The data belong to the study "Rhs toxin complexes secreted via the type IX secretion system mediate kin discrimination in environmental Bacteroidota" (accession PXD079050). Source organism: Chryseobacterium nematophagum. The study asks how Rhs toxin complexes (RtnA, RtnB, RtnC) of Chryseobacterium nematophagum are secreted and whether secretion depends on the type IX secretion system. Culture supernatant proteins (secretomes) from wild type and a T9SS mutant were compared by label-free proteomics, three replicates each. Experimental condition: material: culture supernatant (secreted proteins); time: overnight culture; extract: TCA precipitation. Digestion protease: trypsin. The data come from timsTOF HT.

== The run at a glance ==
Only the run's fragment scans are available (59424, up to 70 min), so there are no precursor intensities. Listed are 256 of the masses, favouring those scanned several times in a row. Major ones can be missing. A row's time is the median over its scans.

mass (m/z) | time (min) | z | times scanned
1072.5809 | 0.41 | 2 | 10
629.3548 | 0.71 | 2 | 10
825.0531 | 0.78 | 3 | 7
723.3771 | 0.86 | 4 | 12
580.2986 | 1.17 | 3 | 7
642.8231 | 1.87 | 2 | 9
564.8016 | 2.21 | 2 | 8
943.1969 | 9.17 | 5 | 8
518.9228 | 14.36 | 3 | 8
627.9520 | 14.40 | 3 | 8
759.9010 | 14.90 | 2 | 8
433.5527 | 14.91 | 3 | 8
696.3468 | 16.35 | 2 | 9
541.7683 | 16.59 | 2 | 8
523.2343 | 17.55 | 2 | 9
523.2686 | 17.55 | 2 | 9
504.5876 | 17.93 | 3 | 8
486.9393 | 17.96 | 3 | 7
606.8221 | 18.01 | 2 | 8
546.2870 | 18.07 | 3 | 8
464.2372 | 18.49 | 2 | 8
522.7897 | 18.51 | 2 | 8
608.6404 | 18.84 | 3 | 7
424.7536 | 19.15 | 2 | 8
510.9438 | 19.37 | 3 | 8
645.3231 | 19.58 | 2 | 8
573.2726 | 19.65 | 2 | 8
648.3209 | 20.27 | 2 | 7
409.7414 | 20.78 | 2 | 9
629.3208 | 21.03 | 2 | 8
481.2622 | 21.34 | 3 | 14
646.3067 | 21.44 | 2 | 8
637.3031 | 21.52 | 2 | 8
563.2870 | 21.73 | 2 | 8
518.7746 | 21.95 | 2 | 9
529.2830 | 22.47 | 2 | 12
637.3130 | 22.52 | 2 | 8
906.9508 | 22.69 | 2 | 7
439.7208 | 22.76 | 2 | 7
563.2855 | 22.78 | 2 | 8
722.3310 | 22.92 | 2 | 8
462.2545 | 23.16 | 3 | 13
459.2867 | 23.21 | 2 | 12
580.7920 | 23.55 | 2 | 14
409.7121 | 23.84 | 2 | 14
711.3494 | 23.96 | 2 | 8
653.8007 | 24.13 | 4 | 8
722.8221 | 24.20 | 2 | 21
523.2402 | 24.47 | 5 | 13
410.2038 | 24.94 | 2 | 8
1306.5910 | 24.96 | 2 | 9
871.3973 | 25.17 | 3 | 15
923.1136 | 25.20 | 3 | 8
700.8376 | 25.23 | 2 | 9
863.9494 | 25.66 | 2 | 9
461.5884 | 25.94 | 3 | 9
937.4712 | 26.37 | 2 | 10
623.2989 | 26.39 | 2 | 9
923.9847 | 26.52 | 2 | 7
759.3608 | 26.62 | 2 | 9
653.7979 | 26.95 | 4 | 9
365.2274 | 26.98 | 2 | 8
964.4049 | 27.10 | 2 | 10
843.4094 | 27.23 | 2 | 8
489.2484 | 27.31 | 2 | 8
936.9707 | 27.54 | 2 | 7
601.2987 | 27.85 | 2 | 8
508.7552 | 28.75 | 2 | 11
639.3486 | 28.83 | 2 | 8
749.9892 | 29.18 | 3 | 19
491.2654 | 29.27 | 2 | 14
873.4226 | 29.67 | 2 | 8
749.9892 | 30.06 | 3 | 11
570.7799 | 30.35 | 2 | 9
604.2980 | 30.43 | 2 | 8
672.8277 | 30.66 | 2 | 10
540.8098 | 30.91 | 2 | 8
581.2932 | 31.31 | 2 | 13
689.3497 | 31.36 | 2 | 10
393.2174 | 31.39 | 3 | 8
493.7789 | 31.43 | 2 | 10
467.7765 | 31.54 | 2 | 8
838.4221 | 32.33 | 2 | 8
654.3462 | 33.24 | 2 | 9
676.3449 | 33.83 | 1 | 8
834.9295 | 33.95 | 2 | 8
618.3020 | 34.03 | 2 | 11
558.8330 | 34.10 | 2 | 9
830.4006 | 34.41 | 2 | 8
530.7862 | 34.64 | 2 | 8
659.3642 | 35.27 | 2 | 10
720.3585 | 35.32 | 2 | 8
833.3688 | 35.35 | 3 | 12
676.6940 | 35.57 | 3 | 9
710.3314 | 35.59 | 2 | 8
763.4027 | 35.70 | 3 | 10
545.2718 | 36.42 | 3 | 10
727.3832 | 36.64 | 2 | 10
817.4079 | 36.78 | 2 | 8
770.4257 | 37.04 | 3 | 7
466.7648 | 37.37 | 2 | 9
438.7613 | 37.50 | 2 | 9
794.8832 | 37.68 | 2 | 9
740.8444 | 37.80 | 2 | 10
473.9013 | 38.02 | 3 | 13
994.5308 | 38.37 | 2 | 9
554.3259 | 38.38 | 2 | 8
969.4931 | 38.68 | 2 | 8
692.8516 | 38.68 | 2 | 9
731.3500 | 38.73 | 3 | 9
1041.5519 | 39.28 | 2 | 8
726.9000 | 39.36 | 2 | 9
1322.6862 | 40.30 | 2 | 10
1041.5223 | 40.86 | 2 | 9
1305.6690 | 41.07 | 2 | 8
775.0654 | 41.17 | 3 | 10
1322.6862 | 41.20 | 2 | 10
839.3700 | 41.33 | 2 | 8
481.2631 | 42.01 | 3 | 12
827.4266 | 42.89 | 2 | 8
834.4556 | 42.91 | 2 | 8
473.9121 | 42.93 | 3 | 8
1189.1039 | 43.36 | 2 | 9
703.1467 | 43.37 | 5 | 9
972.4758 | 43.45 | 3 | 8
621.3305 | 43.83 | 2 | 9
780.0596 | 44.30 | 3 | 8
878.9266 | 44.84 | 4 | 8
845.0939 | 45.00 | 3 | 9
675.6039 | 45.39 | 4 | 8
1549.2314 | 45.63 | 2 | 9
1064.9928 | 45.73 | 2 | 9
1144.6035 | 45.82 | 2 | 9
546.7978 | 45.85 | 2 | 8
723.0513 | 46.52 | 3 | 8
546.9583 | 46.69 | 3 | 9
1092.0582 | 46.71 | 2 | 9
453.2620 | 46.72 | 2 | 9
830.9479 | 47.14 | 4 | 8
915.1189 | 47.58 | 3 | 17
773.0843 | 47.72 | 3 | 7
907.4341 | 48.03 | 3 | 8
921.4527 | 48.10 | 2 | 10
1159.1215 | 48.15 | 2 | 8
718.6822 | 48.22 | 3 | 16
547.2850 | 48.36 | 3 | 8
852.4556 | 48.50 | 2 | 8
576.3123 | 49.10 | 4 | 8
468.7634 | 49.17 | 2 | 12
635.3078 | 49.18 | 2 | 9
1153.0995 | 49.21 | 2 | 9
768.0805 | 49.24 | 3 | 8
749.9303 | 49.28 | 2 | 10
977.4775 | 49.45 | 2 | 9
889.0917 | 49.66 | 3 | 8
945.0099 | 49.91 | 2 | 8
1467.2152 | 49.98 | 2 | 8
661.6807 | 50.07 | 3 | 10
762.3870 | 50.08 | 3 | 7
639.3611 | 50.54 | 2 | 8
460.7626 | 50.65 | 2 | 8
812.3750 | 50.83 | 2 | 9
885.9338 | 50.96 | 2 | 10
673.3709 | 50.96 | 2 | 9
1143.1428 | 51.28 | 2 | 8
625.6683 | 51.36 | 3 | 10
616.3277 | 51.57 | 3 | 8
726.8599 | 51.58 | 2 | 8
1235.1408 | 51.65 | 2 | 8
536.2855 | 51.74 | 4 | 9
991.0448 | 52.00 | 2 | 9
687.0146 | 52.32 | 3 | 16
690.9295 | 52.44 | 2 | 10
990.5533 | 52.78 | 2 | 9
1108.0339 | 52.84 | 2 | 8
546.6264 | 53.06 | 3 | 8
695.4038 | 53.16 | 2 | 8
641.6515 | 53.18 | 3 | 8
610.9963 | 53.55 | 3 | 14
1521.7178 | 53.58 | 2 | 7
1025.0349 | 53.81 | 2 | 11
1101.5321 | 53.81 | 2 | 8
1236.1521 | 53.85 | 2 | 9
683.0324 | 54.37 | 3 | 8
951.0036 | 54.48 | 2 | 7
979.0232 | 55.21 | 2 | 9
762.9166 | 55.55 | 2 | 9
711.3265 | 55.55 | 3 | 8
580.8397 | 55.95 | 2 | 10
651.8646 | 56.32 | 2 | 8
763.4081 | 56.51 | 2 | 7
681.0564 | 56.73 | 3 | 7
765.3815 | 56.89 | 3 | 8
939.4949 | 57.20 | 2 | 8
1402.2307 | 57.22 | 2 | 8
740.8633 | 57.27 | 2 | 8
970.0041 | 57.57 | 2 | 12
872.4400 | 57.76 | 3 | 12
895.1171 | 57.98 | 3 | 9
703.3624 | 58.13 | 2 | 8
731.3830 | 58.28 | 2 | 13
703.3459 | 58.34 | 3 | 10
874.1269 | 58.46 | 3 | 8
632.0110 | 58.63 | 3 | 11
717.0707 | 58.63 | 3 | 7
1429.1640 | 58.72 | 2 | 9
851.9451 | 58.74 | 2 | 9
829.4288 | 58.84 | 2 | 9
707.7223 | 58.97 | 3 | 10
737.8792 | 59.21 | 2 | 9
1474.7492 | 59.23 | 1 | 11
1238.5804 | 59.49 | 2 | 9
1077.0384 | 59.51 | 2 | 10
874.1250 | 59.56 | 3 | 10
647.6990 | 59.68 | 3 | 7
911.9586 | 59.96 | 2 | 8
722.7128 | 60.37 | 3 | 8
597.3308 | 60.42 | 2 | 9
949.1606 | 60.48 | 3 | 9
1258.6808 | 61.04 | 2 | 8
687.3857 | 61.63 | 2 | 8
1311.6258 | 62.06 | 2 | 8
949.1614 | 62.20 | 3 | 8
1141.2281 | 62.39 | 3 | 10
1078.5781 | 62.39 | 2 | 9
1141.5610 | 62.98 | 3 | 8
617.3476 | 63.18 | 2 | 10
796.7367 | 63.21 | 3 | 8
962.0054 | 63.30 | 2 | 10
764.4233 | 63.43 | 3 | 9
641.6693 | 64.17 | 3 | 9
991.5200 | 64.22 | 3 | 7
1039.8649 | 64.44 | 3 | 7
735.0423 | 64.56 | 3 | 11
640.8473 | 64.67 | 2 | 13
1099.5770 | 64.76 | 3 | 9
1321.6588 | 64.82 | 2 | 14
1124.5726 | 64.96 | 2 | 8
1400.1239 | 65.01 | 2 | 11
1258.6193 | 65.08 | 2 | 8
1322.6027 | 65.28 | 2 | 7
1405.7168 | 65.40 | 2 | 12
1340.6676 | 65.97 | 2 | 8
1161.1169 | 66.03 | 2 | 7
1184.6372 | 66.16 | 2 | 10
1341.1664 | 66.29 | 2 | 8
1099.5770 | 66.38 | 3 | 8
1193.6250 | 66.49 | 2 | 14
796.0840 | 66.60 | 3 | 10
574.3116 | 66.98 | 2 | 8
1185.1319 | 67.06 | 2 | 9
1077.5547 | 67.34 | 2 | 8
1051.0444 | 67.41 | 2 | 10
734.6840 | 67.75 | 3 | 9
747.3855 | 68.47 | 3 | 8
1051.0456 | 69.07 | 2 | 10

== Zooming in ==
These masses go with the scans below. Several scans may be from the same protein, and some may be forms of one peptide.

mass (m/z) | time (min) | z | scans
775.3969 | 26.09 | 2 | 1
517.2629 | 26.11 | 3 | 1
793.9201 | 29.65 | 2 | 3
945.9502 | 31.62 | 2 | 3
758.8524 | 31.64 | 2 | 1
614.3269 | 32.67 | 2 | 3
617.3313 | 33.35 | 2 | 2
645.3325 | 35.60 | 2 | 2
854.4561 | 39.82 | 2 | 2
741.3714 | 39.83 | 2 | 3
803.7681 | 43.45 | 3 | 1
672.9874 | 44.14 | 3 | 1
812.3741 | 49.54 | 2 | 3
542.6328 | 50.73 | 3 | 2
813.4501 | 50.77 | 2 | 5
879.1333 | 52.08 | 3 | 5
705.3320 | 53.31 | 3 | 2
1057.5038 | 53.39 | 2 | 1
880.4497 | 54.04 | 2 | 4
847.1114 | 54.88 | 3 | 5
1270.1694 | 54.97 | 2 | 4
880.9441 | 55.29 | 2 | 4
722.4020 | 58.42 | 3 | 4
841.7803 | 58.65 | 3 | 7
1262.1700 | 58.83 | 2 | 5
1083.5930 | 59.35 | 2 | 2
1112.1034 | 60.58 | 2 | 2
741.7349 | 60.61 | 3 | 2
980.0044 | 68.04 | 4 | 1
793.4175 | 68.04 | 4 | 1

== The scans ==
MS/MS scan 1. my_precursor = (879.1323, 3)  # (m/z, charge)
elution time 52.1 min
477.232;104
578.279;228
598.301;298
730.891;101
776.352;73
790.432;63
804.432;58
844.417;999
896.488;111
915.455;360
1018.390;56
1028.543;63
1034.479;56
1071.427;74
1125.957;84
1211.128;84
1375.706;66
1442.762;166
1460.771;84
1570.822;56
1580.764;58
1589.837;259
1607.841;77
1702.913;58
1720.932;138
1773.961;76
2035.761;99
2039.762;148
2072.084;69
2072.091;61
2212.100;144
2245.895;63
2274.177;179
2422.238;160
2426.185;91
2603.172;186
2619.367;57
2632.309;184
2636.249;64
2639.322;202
Candidate: TIFTTDGVRPATLSFLAPSENIER
Estimated probability: 0.90
What each peak is: y7 = 844.417; y8 = 915.455; y9 = 1028.543; y19 = 2072.084; y21 = 2274.177; y22²⁺ = 1211.128; b14 = 1460.771; b14²⁺ = 730.891; b15 = 1607.841; b15²⁺ = 804.432; b16 = 1720.932; b17²⁺ = 896.488; b14-H2O = 1442.762; b15-H2O = 1589.837; b16-H2O = 1702.913; b17-H2O = 1773.961

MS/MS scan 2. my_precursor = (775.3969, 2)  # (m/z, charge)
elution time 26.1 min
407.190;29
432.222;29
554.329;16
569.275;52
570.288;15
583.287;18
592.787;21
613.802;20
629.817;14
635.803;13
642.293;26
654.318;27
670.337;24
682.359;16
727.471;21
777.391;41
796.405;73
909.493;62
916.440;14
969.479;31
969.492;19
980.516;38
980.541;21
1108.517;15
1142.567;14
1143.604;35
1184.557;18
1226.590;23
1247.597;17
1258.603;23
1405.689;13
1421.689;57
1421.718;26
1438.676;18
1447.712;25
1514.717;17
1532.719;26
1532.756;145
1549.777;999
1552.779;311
Candidate: KYDYALNLHEQR
Estimated probability: 0.99
What each peak is: y3 = 432.222; y4 = 569.275; y5 = 682.359; y6 = 796.405; y7 = 909.493; y8 = 980.516; y9 = 1143.604; y10 = 1258.603; y10²⁺ = 629.817; y11 = 1421.689; b3 = 407.190; b10 = 1247.597; precursor = 1549.777

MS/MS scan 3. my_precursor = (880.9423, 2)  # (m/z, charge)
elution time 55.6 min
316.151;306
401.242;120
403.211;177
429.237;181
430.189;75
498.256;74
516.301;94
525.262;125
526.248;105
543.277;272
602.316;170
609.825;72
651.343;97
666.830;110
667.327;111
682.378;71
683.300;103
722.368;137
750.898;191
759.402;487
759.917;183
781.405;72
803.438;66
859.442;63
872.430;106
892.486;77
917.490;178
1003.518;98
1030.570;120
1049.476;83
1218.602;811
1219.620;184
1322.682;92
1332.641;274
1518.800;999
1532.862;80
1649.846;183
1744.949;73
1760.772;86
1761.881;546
Candidate: SLDINPNN[Deamidated]GLADLFEK
Estimated probability: 0.75
Next best: SLDINPN[Deamidated]NGLADLFEK 0.15
What each peak is, assuming the first: y5 = 651.343; y6 = 722.368; y8 = 892.486; y11 = 1218.602; y12 = 1332.641; y12²⁺ = 666.830; b3 = 316.151; b4 = 429.237; b5 = 543.277; b5-H2O = 525.262; b5-NH3 = 526.248; a4 = 401.242; precursor-NH3²⁺ = 872.430; y12²⁺ iso1 = 667.327

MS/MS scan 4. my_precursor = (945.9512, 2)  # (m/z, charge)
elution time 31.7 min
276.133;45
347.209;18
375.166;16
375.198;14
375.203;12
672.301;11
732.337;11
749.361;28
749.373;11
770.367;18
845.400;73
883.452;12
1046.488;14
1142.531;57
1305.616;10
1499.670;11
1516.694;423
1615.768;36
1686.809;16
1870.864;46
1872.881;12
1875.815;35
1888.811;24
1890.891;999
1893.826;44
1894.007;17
Candidate: GFAVPNYPAEPKNDDEK
Estimated probability: 0.90
What each peak is: y7 = 845.400; y10 = 1142.531; y11 = 1305.616; y13 = 1516.694; y15 = 1686.809; b3 = 276.133; b4 = 375.203; b7 = 749.361; b10 = 1046.488; b15 = 1615.768; y13-NH3 = 1499.670; b7-NH3 = 732.337; a4 = 347.209; precursor = 1890.891; internal-PNY = 375.166; internal-PNYPAE = 672.301

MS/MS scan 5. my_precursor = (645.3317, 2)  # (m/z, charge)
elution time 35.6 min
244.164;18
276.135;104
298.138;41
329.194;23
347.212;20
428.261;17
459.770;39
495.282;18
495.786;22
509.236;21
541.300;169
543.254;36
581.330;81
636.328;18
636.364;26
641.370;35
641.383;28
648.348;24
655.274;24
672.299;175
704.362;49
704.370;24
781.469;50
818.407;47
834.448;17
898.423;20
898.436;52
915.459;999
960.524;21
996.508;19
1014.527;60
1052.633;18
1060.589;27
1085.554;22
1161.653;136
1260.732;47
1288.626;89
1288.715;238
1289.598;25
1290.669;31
Against scan 4, this peptide measures about 601.24 Da lighter. Shared peaks include scan 4's b3. Shifted by that mass: that scan's y7 to 244.164 (y2 here), y10 to 541.300 (y5 here), y11 to 704.362 (y6 here), y13 to 915.459 (y8 here).
Candidate: GFAVPNYPAEPK
Estimated probability: 0.99
What each peak is: y2 = 244.164; y5 = 541.300; y6 = 704.362; y7 = 818.407; y8 = 915.459; y9 = 1014.527; b3 = 276.135; y8-NH3 = 898.436; y9-H2O = 996.508; precursor-H2O²⁺ = 636.328; internal-PAE = 298.138; internal-PNYPA = 543.254; internal-PNYPAE = 672.299

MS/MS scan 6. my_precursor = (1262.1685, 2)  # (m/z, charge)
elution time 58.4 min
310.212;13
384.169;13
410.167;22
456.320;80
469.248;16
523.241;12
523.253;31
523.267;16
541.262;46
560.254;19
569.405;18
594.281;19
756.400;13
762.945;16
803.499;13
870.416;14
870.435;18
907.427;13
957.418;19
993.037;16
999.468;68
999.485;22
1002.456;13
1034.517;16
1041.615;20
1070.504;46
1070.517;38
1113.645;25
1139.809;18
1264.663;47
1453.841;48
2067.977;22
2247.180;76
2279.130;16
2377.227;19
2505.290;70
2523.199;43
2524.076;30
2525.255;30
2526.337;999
Candidate: IYYTLTDEAPMLATHSFLPIVK
Estimated probability: 0.90
What each peak is: y4 = 456.320; y5 = 569.405; y7 = 803.499; y9 = 1041.615; y13 = 1453.841; y14²⁺ = 762.945; y20 = 2247.180; b4 = 541.262; b7 = 870.416; b8 = 999.468; b9 = 1070.504; b18 = 2067.977; b18²⁺ = 1034.517; b21 = 2377.227; b4-H2O = 523.253; internal-PIV = 310.212

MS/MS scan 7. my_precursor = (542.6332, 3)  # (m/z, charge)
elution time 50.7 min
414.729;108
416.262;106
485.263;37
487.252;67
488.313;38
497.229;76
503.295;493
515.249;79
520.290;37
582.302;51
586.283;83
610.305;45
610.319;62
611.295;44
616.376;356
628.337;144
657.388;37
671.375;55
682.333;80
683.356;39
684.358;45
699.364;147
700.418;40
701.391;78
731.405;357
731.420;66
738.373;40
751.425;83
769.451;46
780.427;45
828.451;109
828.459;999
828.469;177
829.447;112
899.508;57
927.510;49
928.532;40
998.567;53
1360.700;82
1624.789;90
Candidate: SANIEIAVPDISLAGR
Estimated probability: 0.99
What each peak is: y4 = 416.262; y5 = 503.295; y6 = 616.376; y7 = 731.405; y8 = 828.459; y8²⁺ = 414.729; y9 = 927.510; y10 = 998.567; b5 = 515.249; b6 = 628.337; b7 = 699.364; b5-H2O = 497.229; b6-H2O = 610.319; b6-NH3 = 611.295; b7-NH3 = 682.333; b8-H2O = 780.427; a5 = 487.252; a7 = 671.375

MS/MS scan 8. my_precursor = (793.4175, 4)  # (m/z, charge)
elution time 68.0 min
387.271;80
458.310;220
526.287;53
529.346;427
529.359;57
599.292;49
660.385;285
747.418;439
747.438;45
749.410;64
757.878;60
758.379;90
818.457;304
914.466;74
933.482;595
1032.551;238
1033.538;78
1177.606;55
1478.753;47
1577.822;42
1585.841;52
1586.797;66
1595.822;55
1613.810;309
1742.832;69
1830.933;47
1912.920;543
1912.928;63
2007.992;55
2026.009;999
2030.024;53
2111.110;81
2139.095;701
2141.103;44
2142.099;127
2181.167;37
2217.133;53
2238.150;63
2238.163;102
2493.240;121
Candidate: VAMVNSDKGITNFHVPSDIIVDASMAALVR
Estimated probability: 0.90
What each peak is: y3 = 387.271; y4 = 458.310; y5 = 529.346; y6 = 660.385; y7 = 747.418; y8 = 818.457; y9 = 933.482; y10 = 1032.551; b14²⁺ = 757.878; b15 = 1613.810; b18 = 1912.920; b19 = 2026.009; b20 = 2139.095; b21 = 2238.163; b19-H2O = 2007.992; b24-H2O = 2493.240; a20 = 2111.110; internal-PSDII = 526.287; b14²⁺ iso1 = 758.379

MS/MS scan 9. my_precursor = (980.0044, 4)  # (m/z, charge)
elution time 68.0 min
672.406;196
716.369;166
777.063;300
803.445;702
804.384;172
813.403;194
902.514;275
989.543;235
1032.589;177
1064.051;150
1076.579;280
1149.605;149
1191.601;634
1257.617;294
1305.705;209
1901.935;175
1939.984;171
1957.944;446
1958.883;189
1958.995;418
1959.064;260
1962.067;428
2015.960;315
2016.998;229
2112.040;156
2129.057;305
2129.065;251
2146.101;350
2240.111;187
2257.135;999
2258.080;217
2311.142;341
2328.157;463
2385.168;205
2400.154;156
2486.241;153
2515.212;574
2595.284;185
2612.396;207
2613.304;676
Candidate: IVFQGNDHSETVLKDFANLQAGEVIDSSVMNLNALK
Estimated probability: 0.90
What each peak is: y6 = 672.406; y7 = 803.445; y8 = 902.514; y9 = 989.543; y10 = 1076.579; y11 = 1191.601; b17 = 1901.935; b18 = 2015.960; b19 = 2129.065; b20 = 2257.135; b21 = 2328.157; b22 = 2385.168; b23²⁺ = 1257.617; b24 = 2613.304; b19-NH3 = 2112.040; b20-NH3 = 2240.111; b21-NH3 = 2311.142; b24-H2O = 2595.284; precursor²⁺ = 1958.995

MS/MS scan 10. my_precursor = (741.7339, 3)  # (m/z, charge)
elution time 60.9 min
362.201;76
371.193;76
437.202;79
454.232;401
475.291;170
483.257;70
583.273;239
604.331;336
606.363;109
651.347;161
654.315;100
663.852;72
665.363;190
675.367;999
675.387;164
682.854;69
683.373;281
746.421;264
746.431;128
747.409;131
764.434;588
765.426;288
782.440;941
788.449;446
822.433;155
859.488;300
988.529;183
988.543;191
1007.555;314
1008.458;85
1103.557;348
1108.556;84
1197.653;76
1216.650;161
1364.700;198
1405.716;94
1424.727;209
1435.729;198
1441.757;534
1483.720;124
Candidate: LPNISASVPQLDEAIAELQSK
Estimated probability: 0.99
What each peak is: y3 = 362.201; y4 = 475.291; y5 = 604.331; y6 = 675.367; y7 = 788.449; y8 = 859.488; y9 = 988.529; y10 = 1103.557; y11 = 1216.650; y13 = 1441.757; b7 = 683.373; b8 = 782.440; b10 = 1007.555; b13 = 1364.700; b14 = 1435.729; y12-H2O²⁺ = 663.852; y13-NH3 = 1424.727; b7-H2O = 665.363; b8-H2O = 764.434; b8-NH3 = 765.426; internal-ELQ = 371.193; internal-PQLD = 454.232; internal-PNISA = 483.257; internal-PQLDE = 583.273

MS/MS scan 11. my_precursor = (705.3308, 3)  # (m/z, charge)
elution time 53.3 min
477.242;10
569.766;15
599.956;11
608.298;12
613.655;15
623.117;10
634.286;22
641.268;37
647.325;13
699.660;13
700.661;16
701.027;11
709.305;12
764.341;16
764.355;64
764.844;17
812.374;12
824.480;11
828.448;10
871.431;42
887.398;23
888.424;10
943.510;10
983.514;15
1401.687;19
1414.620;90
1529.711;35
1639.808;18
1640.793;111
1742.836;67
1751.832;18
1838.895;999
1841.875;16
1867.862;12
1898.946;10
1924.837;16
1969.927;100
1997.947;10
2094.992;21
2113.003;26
Candidate: SGMPTILFEGGHFVGDYMR
Estimated probability: 0.99
What each peak is: y5 = 641.268; y7 = 887.398; y10²⁺ = 569.766; y11²⁺ = 634.286; y12 = 1414.620; y13²⁺ = 764.355; y14 = 1640.793; y15²⁺ = 871.431; y16 = 1838.895; y17 = 1969.927; y14-NH3²⁺ = 812.374; precursor-NH3³⁺ = 699.660

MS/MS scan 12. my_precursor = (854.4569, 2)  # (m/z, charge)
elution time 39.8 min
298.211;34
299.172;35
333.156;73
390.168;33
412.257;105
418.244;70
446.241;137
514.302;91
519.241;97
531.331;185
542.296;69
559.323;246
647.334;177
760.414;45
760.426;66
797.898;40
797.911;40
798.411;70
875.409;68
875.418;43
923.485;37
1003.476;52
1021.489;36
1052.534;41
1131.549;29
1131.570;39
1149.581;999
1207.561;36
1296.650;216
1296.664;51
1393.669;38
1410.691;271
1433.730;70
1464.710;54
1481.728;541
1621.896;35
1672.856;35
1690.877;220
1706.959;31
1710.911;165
Candidate: ILANFPEYLKEDQK
Estimated probability: 0.99
What each peak is: y4 = 519.241; y5 = 647.334; y6 = 760.426; y7 = 923.485; y8 = 1052.534; y9 = 1149.581; y10 = 1296.650; y11 = 1410.691; y12 = 1481.728; y13²⁺ = 797.911; b3 = 298.211; b4 = 412.257; b5 = 559.323; b12 = 1433.730; y9-H2O = 1131.570; y11-NH3 = 1393.669; y12-NH3 = 1464.710; b5-NH3 = 542.296; a5 = 531.331; internal-LAN = 299.172; internal-ANF = 333.156; internal-PEY = 390.168; internal-LANF = 446.241; y13²⁺ iso1 = 798.411

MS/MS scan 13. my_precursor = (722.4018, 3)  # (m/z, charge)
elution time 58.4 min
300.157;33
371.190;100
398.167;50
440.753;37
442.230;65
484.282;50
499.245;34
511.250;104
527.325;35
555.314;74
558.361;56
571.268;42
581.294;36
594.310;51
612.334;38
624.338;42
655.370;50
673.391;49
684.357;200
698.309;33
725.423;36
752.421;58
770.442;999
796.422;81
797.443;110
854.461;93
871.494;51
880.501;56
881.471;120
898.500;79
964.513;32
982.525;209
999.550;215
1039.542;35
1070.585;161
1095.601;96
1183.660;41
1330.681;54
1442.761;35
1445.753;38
Candidate: IADALAELGQLATQPDANIIK
Estimated probability: 0.99
What each peak is: y5 = 558.361; y6 = 673.391; y7 = 770.442; y8 = 898.500; y9 = 999.550; y10 = 1070.585; y11 = 1183.660; b3 = 300.157; b4 = 371.190; b5 = 484.282; b6 = 555.314; b7 = 684.357; b8 = 797.443; b9 = 854.461; b10 = 982.525; b11 = 1095.601; y6-H2O = 655.370; y7-H2O = 752.421; y8-H2O = 880.501; y8-NH3 = 881.471; y8-H2O²⁺ = 440.753; b10-H2O = 964.513; internal-PDAN = 398.167; internal-PDANI = 511.250; internal-PDANII = 624.338

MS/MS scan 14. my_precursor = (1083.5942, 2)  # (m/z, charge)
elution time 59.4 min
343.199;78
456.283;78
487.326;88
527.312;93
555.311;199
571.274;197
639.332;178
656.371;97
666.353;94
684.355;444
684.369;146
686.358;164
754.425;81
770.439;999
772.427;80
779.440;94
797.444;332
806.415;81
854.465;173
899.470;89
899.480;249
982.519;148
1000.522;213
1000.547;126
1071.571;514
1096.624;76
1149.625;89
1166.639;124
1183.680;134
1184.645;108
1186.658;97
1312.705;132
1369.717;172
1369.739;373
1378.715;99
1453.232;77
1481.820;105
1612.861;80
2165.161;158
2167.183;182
Against scan 13, this peptide measures about 0.99 Da heavier. Recurring here: scan 13's b6, b7, b8, b9, b10 and y7. Shifted by that mass: scan 13's y8 to 899.480, y9 to 1000.522, y10 to 1071.571, y11 to 1184.645.
Candidate: IADALAELGQLATQ[Deamidated]PDANIIK
Estimated probability: 0.99
What each peak is: y4 = 487.326; y7 = 770.439; y8 = 899.480; y9 = 1000.522; y10 = 1071.571; y11 = 1184.645; y12 = 1312.705; y13 = 1369.739; b6 = 555.311; b7 = 684.355; b8 = 797.444; b9 = 854.465; b10 = 982.519; b12 = 1166.639; y6-NH3 = 656.371; b7-H2O = 666.353; b8-H2O = 779.440; b12-NH3 = 1149.625; b14-H2O = 1378.715

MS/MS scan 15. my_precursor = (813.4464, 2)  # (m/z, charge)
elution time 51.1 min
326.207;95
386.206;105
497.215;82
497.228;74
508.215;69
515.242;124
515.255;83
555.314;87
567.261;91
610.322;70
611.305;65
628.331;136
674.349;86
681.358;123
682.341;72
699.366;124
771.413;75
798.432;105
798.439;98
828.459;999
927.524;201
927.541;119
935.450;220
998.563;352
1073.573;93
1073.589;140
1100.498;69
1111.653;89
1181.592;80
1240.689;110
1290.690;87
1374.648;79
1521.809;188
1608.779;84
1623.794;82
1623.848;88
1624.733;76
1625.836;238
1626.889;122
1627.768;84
The same neutral mass as scan 7, at another charge and at about the same time. Shared peaks include that scan's b5, b6, b7, y8, y9 and y10.
Candidate: SANIEIAVPDISLAGR
Estimated probability: 0.90
What each peak is: y8 = 828.459; y9 = 927.524; y10 = 998.563; y11 = 1111.653; y12 = 1240.689; b4 = 386.206; b5 = 515.242; b6 = 628.331; b7 = 699.366; b8 = 798.432; y15-NH3 = 1521.809; b6-H2O = 610.322; b6-NH3 = 611.305; b7-H2O = 681.358; b7-NH3 = 682.341

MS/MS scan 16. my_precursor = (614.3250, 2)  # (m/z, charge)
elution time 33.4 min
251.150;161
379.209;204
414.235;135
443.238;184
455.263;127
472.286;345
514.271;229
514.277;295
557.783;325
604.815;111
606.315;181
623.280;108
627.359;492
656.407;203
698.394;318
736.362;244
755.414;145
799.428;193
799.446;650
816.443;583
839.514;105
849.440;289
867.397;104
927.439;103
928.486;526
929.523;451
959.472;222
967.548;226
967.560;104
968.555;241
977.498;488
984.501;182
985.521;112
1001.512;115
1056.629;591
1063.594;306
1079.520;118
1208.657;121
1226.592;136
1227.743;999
Candidate: ADIETALANGPR
Estimated probability: 0.99
What each peak is: y4 = 443.238; y5 = 514.271; y6 = 627.359; y7 = 698.394; y8 = 799.446; y9 = 928.486

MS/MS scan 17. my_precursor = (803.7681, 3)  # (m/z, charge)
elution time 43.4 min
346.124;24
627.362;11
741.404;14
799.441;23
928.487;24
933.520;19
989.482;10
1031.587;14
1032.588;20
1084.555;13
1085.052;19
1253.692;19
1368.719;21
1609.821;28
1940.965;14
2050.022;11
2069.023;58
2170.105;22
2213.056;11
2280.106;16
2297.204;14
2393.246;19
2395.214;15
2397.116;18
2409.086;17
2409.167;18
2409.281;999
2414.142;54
Relative to scan 16, this peptide measures about 1181.65 Da heavier. Recurring here: that scan's y6, y8 and y9.
Candidate: IKGNAQEAEIKADIETALANGPR
Estimated probability: 0.90
What each peak is: y6 = 627.362; y8 = 799.441; y9 = 928.487; y21²⁺ = 1084.555; b7 = 741.404; b12 = 1253.692; b13 = 1368.719; precursor = 2409.281; y21²⁺ iso1 = 1085.052

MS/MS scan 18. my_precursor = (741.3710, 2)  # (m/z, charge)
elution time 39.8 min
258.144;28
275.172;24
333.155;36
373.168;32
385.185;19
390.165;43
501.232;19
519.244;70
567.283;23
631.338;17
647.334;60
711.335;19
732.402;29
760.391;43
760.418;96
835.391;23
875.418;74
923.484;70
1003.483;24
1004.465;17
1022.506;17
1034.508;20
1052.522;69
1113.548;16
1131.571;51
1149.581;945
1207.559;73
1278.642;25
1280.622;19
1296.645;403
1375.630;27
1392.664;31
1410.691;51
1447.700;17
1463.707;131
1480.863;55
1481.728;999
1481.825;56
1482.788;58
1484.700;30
Against scan 12, the neutral mass is about 226.17 Da lighter. Shared peaks include that scan's y4, y5, y6, y7, y8, y9, y10 and y11. Shifted by that mass: scan 12's b5 to 333.155 (b3 here), b12 to 1207.559 (b10 here).
Candidate: ANFPEYLKEDQK
Estimated probability: 0.99
What each peak is: y2 = 275.172; y4 = 519.244; y5 = 647.334; y6 = 760.418; y7 = 923.484; y8 = 1052.522; y9 = 1149.581; y10 = 1296.645; y11 = 1410.691; b3 = 333.155; b7 = 835.391; b10 = 1207.559; y2-NH3 = 258.144; y3-NH3 = 373.168; y4-H2O = 501.232; y8-H2O = 1034.508; y9-H2O = 1131.571; y10-H2O = 1278.642; y11-H2O = 1392.664; precursor = 1481.728; internal-PEY = 390.165; internal-PEYLKE = 760.391

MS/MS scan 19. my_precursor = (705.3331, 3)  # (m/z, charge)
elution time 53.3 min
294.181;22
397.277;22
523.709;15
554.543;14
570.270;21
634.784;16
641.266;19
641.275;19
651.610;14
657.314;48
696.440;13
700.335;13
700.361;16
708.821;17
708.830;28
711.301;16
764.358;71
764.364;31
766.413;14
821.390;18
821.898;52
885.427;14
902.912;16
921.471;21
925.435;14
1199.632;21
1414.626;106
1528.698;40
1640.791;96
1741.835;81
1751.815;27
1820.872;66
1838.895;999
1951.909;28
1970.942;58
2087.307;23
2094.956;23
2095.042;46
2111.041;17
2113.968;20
Same precursor as scan 11 and at about the same time. Recurring here: that scan's y5, y12, y13²⁺, y14 and y16.
Candidate: SGMPTILFEGGHFVGDYMR
Estimated probability: 0.90
What each peak is: y5 = 641.275; y12 = 1414.626; y13²⁺ = 764.358; y14 = 1640.791; y15 = 1741.835; y16 = 1838.895; y17³⁺ = 657.314; y16-H2O = 1820.872; y17-H2O = 1951.909

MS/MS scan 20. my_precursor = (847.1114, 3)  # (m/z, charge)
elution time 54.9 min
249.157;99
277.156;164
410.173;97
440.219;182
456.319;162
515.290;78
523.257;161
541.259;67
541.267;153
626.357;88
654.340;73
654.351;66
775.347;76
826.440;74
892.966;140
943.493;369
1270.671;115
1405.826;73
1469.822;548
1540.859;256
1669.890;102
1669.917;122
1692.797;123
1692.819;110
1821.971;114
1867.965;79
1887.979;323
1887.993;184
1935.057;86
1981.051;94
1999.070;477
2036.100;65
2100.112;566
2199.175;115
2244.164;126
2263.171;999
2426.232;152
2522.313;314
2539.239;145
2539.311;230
Compared with scan 6, the neutral mass is about 15.99 Da heavier. The peaks in common include that scan's b4 and y4. Shifted by that mass: that scan's y13 to 1469.822, y20 to 2263.171.
Candidate: IYYTLTDEAPM[Oxidation]LATHSFLPIVK
Estimated probability: 0.90
What each peak is: y4 = 456.319; y13 = 1469.822; y14 = 1540.859; y15 = 1669.890; y16²⁺ = 892.966; y17²⁺ = 943.493; y18 = 1999.070; y19 = 2100.112; y20 = 2263.171; y21 = 2426.232; b2 = 277.156; b3 = 440.219; b4 = 541.267; b5 = 654.351; y13-CH4SO = 1405.826; y17-CH4SO = 1821.971; y17-H2O = 1867.965; y18-CH4SO = 1935.057; y18-H2O = 1981.051; y19-CH4SO = 2036.100; y20-CH4SO = 2199.175; b4-H2O = 523.257; a5 = 626.357; precursor = 2539.311

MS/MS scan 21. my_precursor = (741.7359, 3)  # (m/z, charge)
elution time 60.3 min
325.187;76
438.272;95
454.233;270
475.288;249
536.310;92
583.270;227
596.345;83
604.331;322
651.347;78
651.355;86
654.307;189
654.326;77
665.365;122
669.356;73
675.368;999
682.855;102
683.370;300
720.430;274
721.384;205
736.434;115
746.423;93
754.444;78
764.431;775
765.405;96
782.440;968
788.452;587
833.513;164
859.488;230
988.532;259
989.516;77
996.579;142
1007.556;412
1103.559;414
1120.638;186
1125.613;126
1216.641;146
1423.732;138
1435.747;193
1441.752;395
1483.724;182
Same precursor as scan 10. Shared peaks include that scan's y5, y6, y7, y8, y9, y10, y11 and y13.
Candidate: LPNISASVPQLDEAIAELQSK
Estimated probability: 0.98
What each peak is: y4 = 475.288; y5 = 604.331; y6 = 675.368; y7 = 788.452; y8 = 859.488; y9 = 988.532; y10 = 1103.559; y11 = 1216.641; y13 = 1441.752; y13²⁺ = 721.384; b3 = 325.187; b4 = 438.272; b6 = 596.345; b7 = 683.370; b8 = 782.440; b10 = 1007.556; b11 = 1120.638; b14 = 1435.747; y13-H2O = 1423.732; b7-H2O = 665.365; b8-H2O = 764.431; a8 = 754.444; internal-PQLD = 454.233; internal-PQLDE = 583.270; internal-PQLDEA = 654.307

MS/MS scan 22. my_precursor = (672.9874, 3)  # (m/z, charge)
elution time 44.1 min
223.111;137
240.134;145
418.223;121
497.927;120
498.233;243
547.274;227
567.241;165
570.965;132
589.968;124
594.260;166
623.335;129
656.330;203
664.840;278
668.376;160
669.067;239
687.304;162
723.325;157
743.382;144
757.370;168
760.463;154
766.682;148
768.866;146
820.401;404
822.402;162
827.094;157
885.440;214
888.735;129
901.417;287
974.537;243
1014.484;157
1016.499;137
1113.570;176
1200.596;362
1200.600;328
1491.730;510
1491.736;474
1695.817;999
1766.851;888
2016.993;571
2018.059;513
Candidate: SYAGFYQSVIDDMKAHGK
Estimated probability: 0.90
What each peak is: y8 = 901.417; y10 = 1113.570; y11 = 1200.600; y12²⁺ = 664.840; y13 = 1491.730; y15 = 1695.817; y16 = 1766.851; a2 = 223.111

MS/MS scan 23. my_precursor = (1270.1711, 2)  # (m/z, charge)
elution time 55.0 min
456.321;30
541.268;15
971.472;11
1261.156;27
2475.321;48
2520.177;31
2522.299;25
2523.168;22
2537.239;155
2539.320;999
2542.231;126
Candidate: IYYTLTDEAPM[Oxidation]LATHSFLPIVK
Estimated probability: 0.60
Next best: none of these 0.40
What each peak is: y4 = 456.321; b4 = 541.268; precursor-H2O²⁺ = 1261.156; precursor = 2539.320

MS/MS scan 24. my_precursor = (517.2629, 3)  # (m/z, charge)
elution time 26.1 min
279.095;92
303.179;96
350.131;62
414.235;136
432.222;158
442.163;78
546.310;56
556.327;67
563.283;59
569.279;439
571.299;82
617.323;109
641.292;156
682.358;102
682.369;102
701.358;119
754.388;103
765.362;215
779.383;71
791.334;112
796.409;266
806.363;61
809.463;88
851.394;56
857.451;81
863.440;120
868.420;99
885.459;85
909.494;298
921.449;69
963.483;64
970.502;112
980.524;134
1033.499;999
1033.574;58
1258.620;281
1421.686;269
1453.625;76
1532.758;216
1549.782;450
Same neutral mass as scan 2, at another charge and at about the same time. Shared peaks include scan 2's y3, y4, y5, y6, y7, y8, y10 and y11.
Candidate: KYDYALNLHEQR
Estimated probability: 0.99
What each peak is: y2 = 303.179; y3 = 432.222; y4 = 569.279; y5 = 682.358; y6 = 796.409; y7 = 909.494; y8 = 980.524; y10 = 1258.620; y11 = 1421.686; b5 = 641.292; b6 = 754.388; b7 = 868.420; y6-NH3 = 779.383; b7-NH3 = 851.394; b8-H2O = 963.483; precursor = 1549.782; internal-YDY = 442.163

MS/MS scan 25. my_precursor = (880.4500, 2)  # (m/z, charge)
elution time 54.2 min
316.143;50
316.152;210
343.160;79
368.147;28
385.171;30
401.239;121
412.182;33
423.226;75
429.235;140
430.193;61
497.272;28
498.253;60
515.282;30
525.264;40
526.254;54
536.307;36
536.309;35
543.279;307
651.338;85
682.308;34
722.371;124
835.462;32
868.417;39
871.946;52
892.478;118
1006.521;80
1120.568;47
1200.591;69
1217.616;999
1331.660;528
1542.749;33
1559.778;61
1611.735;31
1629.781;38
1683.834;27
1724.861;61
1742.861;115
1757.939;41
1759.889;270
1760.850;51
Candidate: SLDINPNNGLADLFEK
Estimated probability: 0.99
What each peak is: y3 = 423.226; y4 = 536.309; y5 = 651.338; y6 = 722.371; y7 = 835.462; y8 = 892.478; y9 = 1006.521; y10 = 1120.568; y11 = 1217.616; y12 = 1331.660; y14 = 1559.778; b3 = 316.152; b4 = 429.235; b5 = 543.279; b8 = 868.417; y11-NH3 = 1200.591; y14-NH3 = 1542.749; b5-H2O = 525.264; b5-NH3 = 526.254; a4 = 401.239; a5 = 515.282; precursor-NH3²⁺ = 871.946; precursor = 1759.889; internal-DIN = 343.160

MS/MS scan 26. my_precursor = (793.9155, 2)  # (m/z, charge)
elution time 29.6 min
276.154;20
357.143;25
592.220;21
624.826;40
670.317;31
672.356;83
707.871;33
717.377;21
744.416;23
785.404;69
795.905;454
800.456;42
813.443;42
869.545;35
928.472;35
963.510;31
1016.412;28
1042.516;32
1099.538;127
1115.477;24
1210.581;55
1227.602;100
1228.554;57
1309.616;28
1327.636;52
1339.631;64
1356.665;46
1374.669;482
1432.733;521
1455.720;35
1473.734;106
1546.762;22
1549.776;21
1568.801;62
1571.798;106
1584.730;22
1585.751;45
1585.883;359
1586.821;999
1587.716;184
Candidate: IVFQGNDHSETVLK
Estimated probability: 0.99
What each peak is: y7 = 813.443; y8 = 928.472; y9 = 1042.516; y10 = 1099.538; y11 = 1227.602; y12 = 1374.669; y13 = 1473.734; b11 = 1228.554; b12 = 1327.636; y11-NH3 = 1210.581; y12-H2O = 1356.665; y13-H2O = 1455.720; b12-H2O = 1309.616; precursor-NH3²⁺ = 785.404; precursor = 1586.821

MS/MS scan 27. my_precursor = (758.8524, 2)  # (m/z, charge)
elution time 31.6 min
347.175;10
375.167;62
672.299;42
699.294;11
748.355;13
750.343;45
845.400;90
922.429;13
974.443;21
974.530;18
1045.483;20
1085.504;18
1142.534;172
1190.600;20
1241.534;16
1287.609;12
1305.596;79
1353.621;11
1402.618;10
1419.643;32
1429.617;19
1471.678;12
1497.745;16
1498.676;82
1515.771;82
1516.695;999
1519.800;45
Relative to scan 4, this peptide measures about 374.20 Da lighter. Recurring here: scan 4's y7, y10 and y11. Moved by the same mass: scan 4's b7 to 375.167 (b3 here), b10 to 672.299 (b6 here).
Candidate: PNYPAEPKNDDEK
Estimated probability: 0.99
What each peak is: y6 = 748.355; y7 = 845.400; y8 = 974.443; y9 = 1045.483; y10 = 1142.534; y11 = 1305.596; y12 = 1419.643; b3 = 375.167; b6 = 672.299; b11 = 1241.534; y12-NH3 = 1402.618; a3 = 347.175; precursor-NH3²⁺ = 750.343; precursor = 1516.695; internal-PKNDDE = 699.294

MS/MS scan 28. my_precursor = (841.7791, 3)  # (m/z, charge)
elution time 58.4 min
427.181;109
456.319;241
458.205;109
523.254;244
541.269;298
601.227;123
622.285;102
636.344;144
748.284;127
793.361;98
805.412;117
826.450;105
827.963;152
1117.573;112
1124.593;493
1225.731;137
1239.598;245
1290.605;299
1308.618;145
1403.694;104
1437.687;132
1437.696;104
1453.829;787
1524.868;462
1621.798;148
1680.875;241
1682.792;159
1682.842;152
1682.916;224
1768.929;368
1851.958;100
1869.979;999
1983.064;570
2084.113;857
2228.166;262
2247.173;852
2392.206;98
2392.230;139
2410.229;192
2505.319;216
The same neutral mass as scan 6, at another charge and at about the same time. Recurring here: that scan's b4, y4, y13 and y20.
Candidate: IYYTLTDEAPMLATHSFLPIVK
Estimated probability: 0.90
What each peak is: y4 = 456.319; y11 = 1225.731; y13 = 1453.829; y14 = 1524.868; y16 = 1768.929; y17 = 1869.979; y18 = 1983.064; y19 = 2084.113; y20 = 2247.173; y21 = 2410.229; b4 = 541.269; y17-H2O = 1851.958; y21-H2O = 2392.230; b4-H2O = 523.254; b5-H2O = 636.344

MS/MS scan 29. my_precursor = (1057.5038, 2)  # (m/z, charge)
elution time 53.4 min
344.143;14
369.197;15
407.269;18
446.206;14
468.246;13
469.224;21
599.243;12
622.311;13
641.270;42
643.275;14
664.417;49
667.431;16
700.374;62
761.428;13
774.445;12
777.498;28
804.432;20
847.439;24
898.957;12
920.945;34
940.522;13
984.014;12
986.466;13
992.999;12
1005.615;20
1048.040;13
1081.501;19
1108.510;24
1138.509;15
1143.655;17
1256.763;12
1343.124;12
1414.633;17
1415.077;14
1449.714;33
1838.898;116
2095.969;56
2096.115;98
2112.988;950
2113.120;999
Same neutral mass as scan 19, at another charge and at about the same time. Recurring here: that scan's y5, y12 and y16.
Candidate: SGMPTILFEGGHFVGDYMR
Estimated probability: 0.90
What each peak is: y3 = 469.224; y5 = 641.270; y9 = 1081.501; y10 = 1138.509; y12 = 1414.633; y16 = 1838.898; b7 = 700.374; b8 = 847.439

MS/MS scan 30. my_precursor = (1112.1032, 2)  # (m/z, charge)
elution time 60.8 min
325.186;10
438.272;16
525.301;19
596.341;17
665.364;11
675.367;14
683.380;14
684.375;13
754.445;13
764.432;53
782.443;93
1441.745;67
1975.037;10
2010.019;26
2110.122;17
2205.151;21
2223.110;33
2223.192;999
Same neutral mass as scan 21, in a different charge state and at about the same time. Shared peaks include that scan's b3, b4, b6, b7, b8, y6 and y13.
Candidate: LPNISASVPQLDEAIAELQSK
Estimated probability: 0.90
What each peak is: y6 = 675.367; y13 = 1441.745; y20 = 2110.122; b3 = 325.186; b4 = 438.272; b5 = 525.301; b6 = 596.341; b7 = 683.380; b8 = 782.443; b7-H2O = 665.364; b8-H2O = 764.432; a8 = 754.445; precursor = 2223.192

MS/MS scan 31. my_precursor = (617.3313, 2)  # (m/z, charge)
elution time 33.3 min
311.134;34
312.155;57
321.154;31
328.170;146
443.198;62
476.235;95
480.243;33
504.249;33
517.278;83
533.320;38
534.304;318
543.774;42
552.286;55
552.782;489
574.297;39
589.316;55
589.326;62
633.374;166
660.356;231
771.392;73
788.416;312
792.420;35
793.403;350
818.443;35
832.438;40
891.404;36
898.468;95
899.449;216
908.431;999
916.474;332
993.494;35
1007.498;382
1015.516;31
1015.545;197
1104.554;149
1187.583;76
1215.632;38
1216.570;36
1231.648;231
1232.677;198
Candidate: AFVQQAIEEAK
Estimated probability: 0.99
What each peak is: y4 = 476.235; y5 = 589.316; y6 = 660.356; y7 = 788.416; y8 = 916.474; y9 = 1015.545; b5 = 574.297; y7-NH3 = 771.392; y8-H2O = 898.468; y8-NH3 = 899.449

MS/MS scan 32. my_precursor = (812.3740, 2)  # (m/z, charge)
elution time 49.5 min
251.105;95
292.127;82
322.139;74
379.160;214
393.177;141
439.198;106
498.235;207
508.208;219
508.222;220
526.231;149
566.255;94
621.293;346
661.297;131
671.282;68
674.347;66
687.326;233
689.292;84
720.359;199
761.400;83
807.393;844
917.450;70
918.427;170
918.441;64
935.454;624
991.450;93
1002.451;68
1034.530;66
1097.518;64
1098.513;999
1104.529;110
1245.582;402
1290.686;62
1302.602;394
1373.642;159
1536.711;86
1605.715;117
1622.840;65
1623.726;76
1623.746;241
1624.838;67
Compared with scan 22, the neutral mass is about 393.21 Da lighter. Moved by the same mass: scan 22's y8 to 508.208 (y4 here), y10 to 720.359 (y6 here), y11 to 807.393 (y7 here), y13 to 1098.513 (y9 here), y15 to 1302.602 (y11 here).
Candidate: SYAGFYQSVIDDMK
Estimated probability: 0.99
What each peak is: y3 = 393.177; y4 = 508.208; y5 = 621.293; y6 = 720.359; y7 = 807.393; y8 = 935.454; y9 = 1098.513; y10 = 1245.582; y11 = 1302.602; y12 = 1373.642; y12²⁺ = 687.326; y13 = 1536.711; b2 = 251.105; b3 = 322.139; b4 = 379.160; b5 = 526.231; b6 = 689.292; y8-H2O = 917.450; y8-NH3 = 918.427; b5-H2O = 508.222; b6-H2O = 671.282; a5 = 498.235; a6 = 661.297; precursor = 1623.746; internal-FYQ = 439.198

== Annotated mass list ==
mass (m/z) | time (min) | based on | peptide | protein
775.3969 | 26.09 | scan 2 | KYDYALNLHEQR | Peptidase M14 (A0A3M7L9T9)
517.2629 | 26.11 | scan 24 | KYDYALNLHEQR | Peptidase M14 (A0A3M7L9T9)
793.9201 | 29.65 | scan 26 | IVFQGNDHSETVLK | Isocitrate dehydrogenase [NADP] (A0A3M7LB53)
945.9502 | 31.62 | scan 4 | GFAVPNYPAEPKNDDEK | Isocitrate dehydrogenase [NADP] (A0A3M7LB53)
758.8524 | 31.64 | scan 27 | PNYPAEPKNDDEK | Isocitrate dehydrogenase [NADP] (A0A3M7LB53)
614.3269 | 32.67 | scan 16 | ADIETALANGPR | Isocitrate dehydrogenase [NADP] (A0A3M7LB53)
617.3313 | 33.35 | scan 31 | AFVQQAIEEAK | Isocitrate dehydrogenase [NADP] (A0A3M7LB53)
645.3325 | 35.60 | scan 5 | GFAVPNYPAEPK | Isocitrate dehydrogenase [NADP] (A0A3M7LB53)
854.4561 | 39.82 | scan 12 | ILANFPEYLKEDQK | Isocitrate dehydrogenase [NADP] (A0A3M7LB53)
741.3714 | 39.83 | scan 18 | ANFPEYLKEDQK | Isocitrate dehydrogenase [NADP] (A0A3M7LB53)
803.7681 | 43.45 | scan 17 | IKGNAQEAEIKADIETALANGPR | Isocitrate dehydrogenase [NADP] (A0A3M7LB53)
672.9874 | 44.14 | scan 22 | SYAGFYQSVIDDMKAHGK | Isocitrate dehydrogenase [NADP] (A0A3M7LB53)
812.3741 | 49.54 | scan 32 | SYAGFYQSVIDDMK | Isocitrate dehydrogenase [NADP] (A0A3M7LB53)
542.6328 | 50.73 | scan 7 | SANIEIAVPDISLAGR | Isocitrate dehydrogenase [NADP] (A0A3M7LB53)
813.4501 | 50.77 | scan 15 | SANIEIAVPDISLAGR | Isocitrate dehydrogenase [NADP] (A0A3M7LB53)
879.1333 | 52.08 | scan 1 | TIFTTDGVRPATLSFLAPSENIER | Peptidase M14 (A0A3M7L9T9)
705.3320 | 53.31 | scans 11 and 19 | SGMPTILFEGGHFVGDYMR | Peptidase M14 (A0A3M7L9T9)
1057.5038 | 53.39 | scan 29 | SGMPTILFEGGHFVGDYMR | Peptidase M14 (A0A3M7L9T9)
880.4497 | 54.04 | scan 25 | SLDINPNNGLADLFEK | Isocitrate dehydrogenase [NADP] (A0A3M7LB53)
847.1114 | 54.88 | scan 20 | IYYTLTDEAPM[Oxidation]LATHSFLPIVK | Isocitrate dehydrogenase [NADP] (A0A3M7LB53)
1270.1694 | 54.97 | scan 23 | IYYTLTDEAPM[Oxidation]LATHSFLPIVK (uncertain) | Isocitrate dehydrogenase [NADP] (A0A3M7LB53), if the peptide is right
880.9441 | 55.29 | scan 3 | SLDINPNN[Deamidated]GLADLFEK (site uncertain) | Isocitrate dehydrogenase [NADP] (A0A3M7LB53)
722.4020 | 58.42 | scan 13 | IADALAELGQLATQPDANIIK | Isocitrate dehydrogenase [NADP] (A0A3M7LB53)
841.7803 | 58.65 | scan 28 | IYYTLTDEAPMLATHSFLPIVK | Isocitrate dehydrogenase [NADP] (A0A3M7LB53)
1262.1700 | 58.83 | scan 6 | IYYTLTDEAPMLATHSFLPIVK | Isocitrate dehydrogenase [NADP] (A0A3M7LB53)
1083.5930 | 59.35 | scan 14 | IADALAELGQLATQ[Deamidated]PDANIIK | Isocitrate dehydrogenase [NADP] (A0A3M7LB53)
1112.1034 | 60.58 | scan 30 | LPNISASVPQLDEAIAELQSK | Isocitrate dehydrogenase [NADP] (A0A3M7LB53)
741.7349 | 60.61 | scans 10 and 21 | LPNISASVPQLDEAIAELQSK | Isocitrate dehydrogenase [NADP] (A0A3M7LB53)
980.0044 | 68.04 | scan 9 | IVFQGNDHSETVLKDFANLQAGEVIDSSVMNLNALK | Isocitrate dehydrogenase [NADP] (A0A3M7LB53)
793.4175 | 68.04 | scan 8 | VAMVNSDKGITNFHVPSDIIVDASMAALVR | Isocitrate dehydrogenase [NADP] (A0A3M7LB53)

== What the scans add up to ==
- Scans 1, 2, 11, 19, 24 and 29: 3 peptides of Peptidase M14 (D1632_11785, A0A3M7L9T9). These scans cover residues 146-181 and 228-246 of its 368 residues.
- Scans 3, 4, 5, 6, 7, 8, 9, 10, 12, 13, 14, 15, 16, 17, 18, 20, 21, 22, 25, 26, 27, 28, 30, 31 and 32: 18 peptides of Isocitrate dehydrogenase [NADP] (D1632_09180, A0A3M7LB53). These scans cover residues 7-28, 33-121, 199-245, 289-357 and 380-397 of its 739 residues. Scan 23 may belong here too.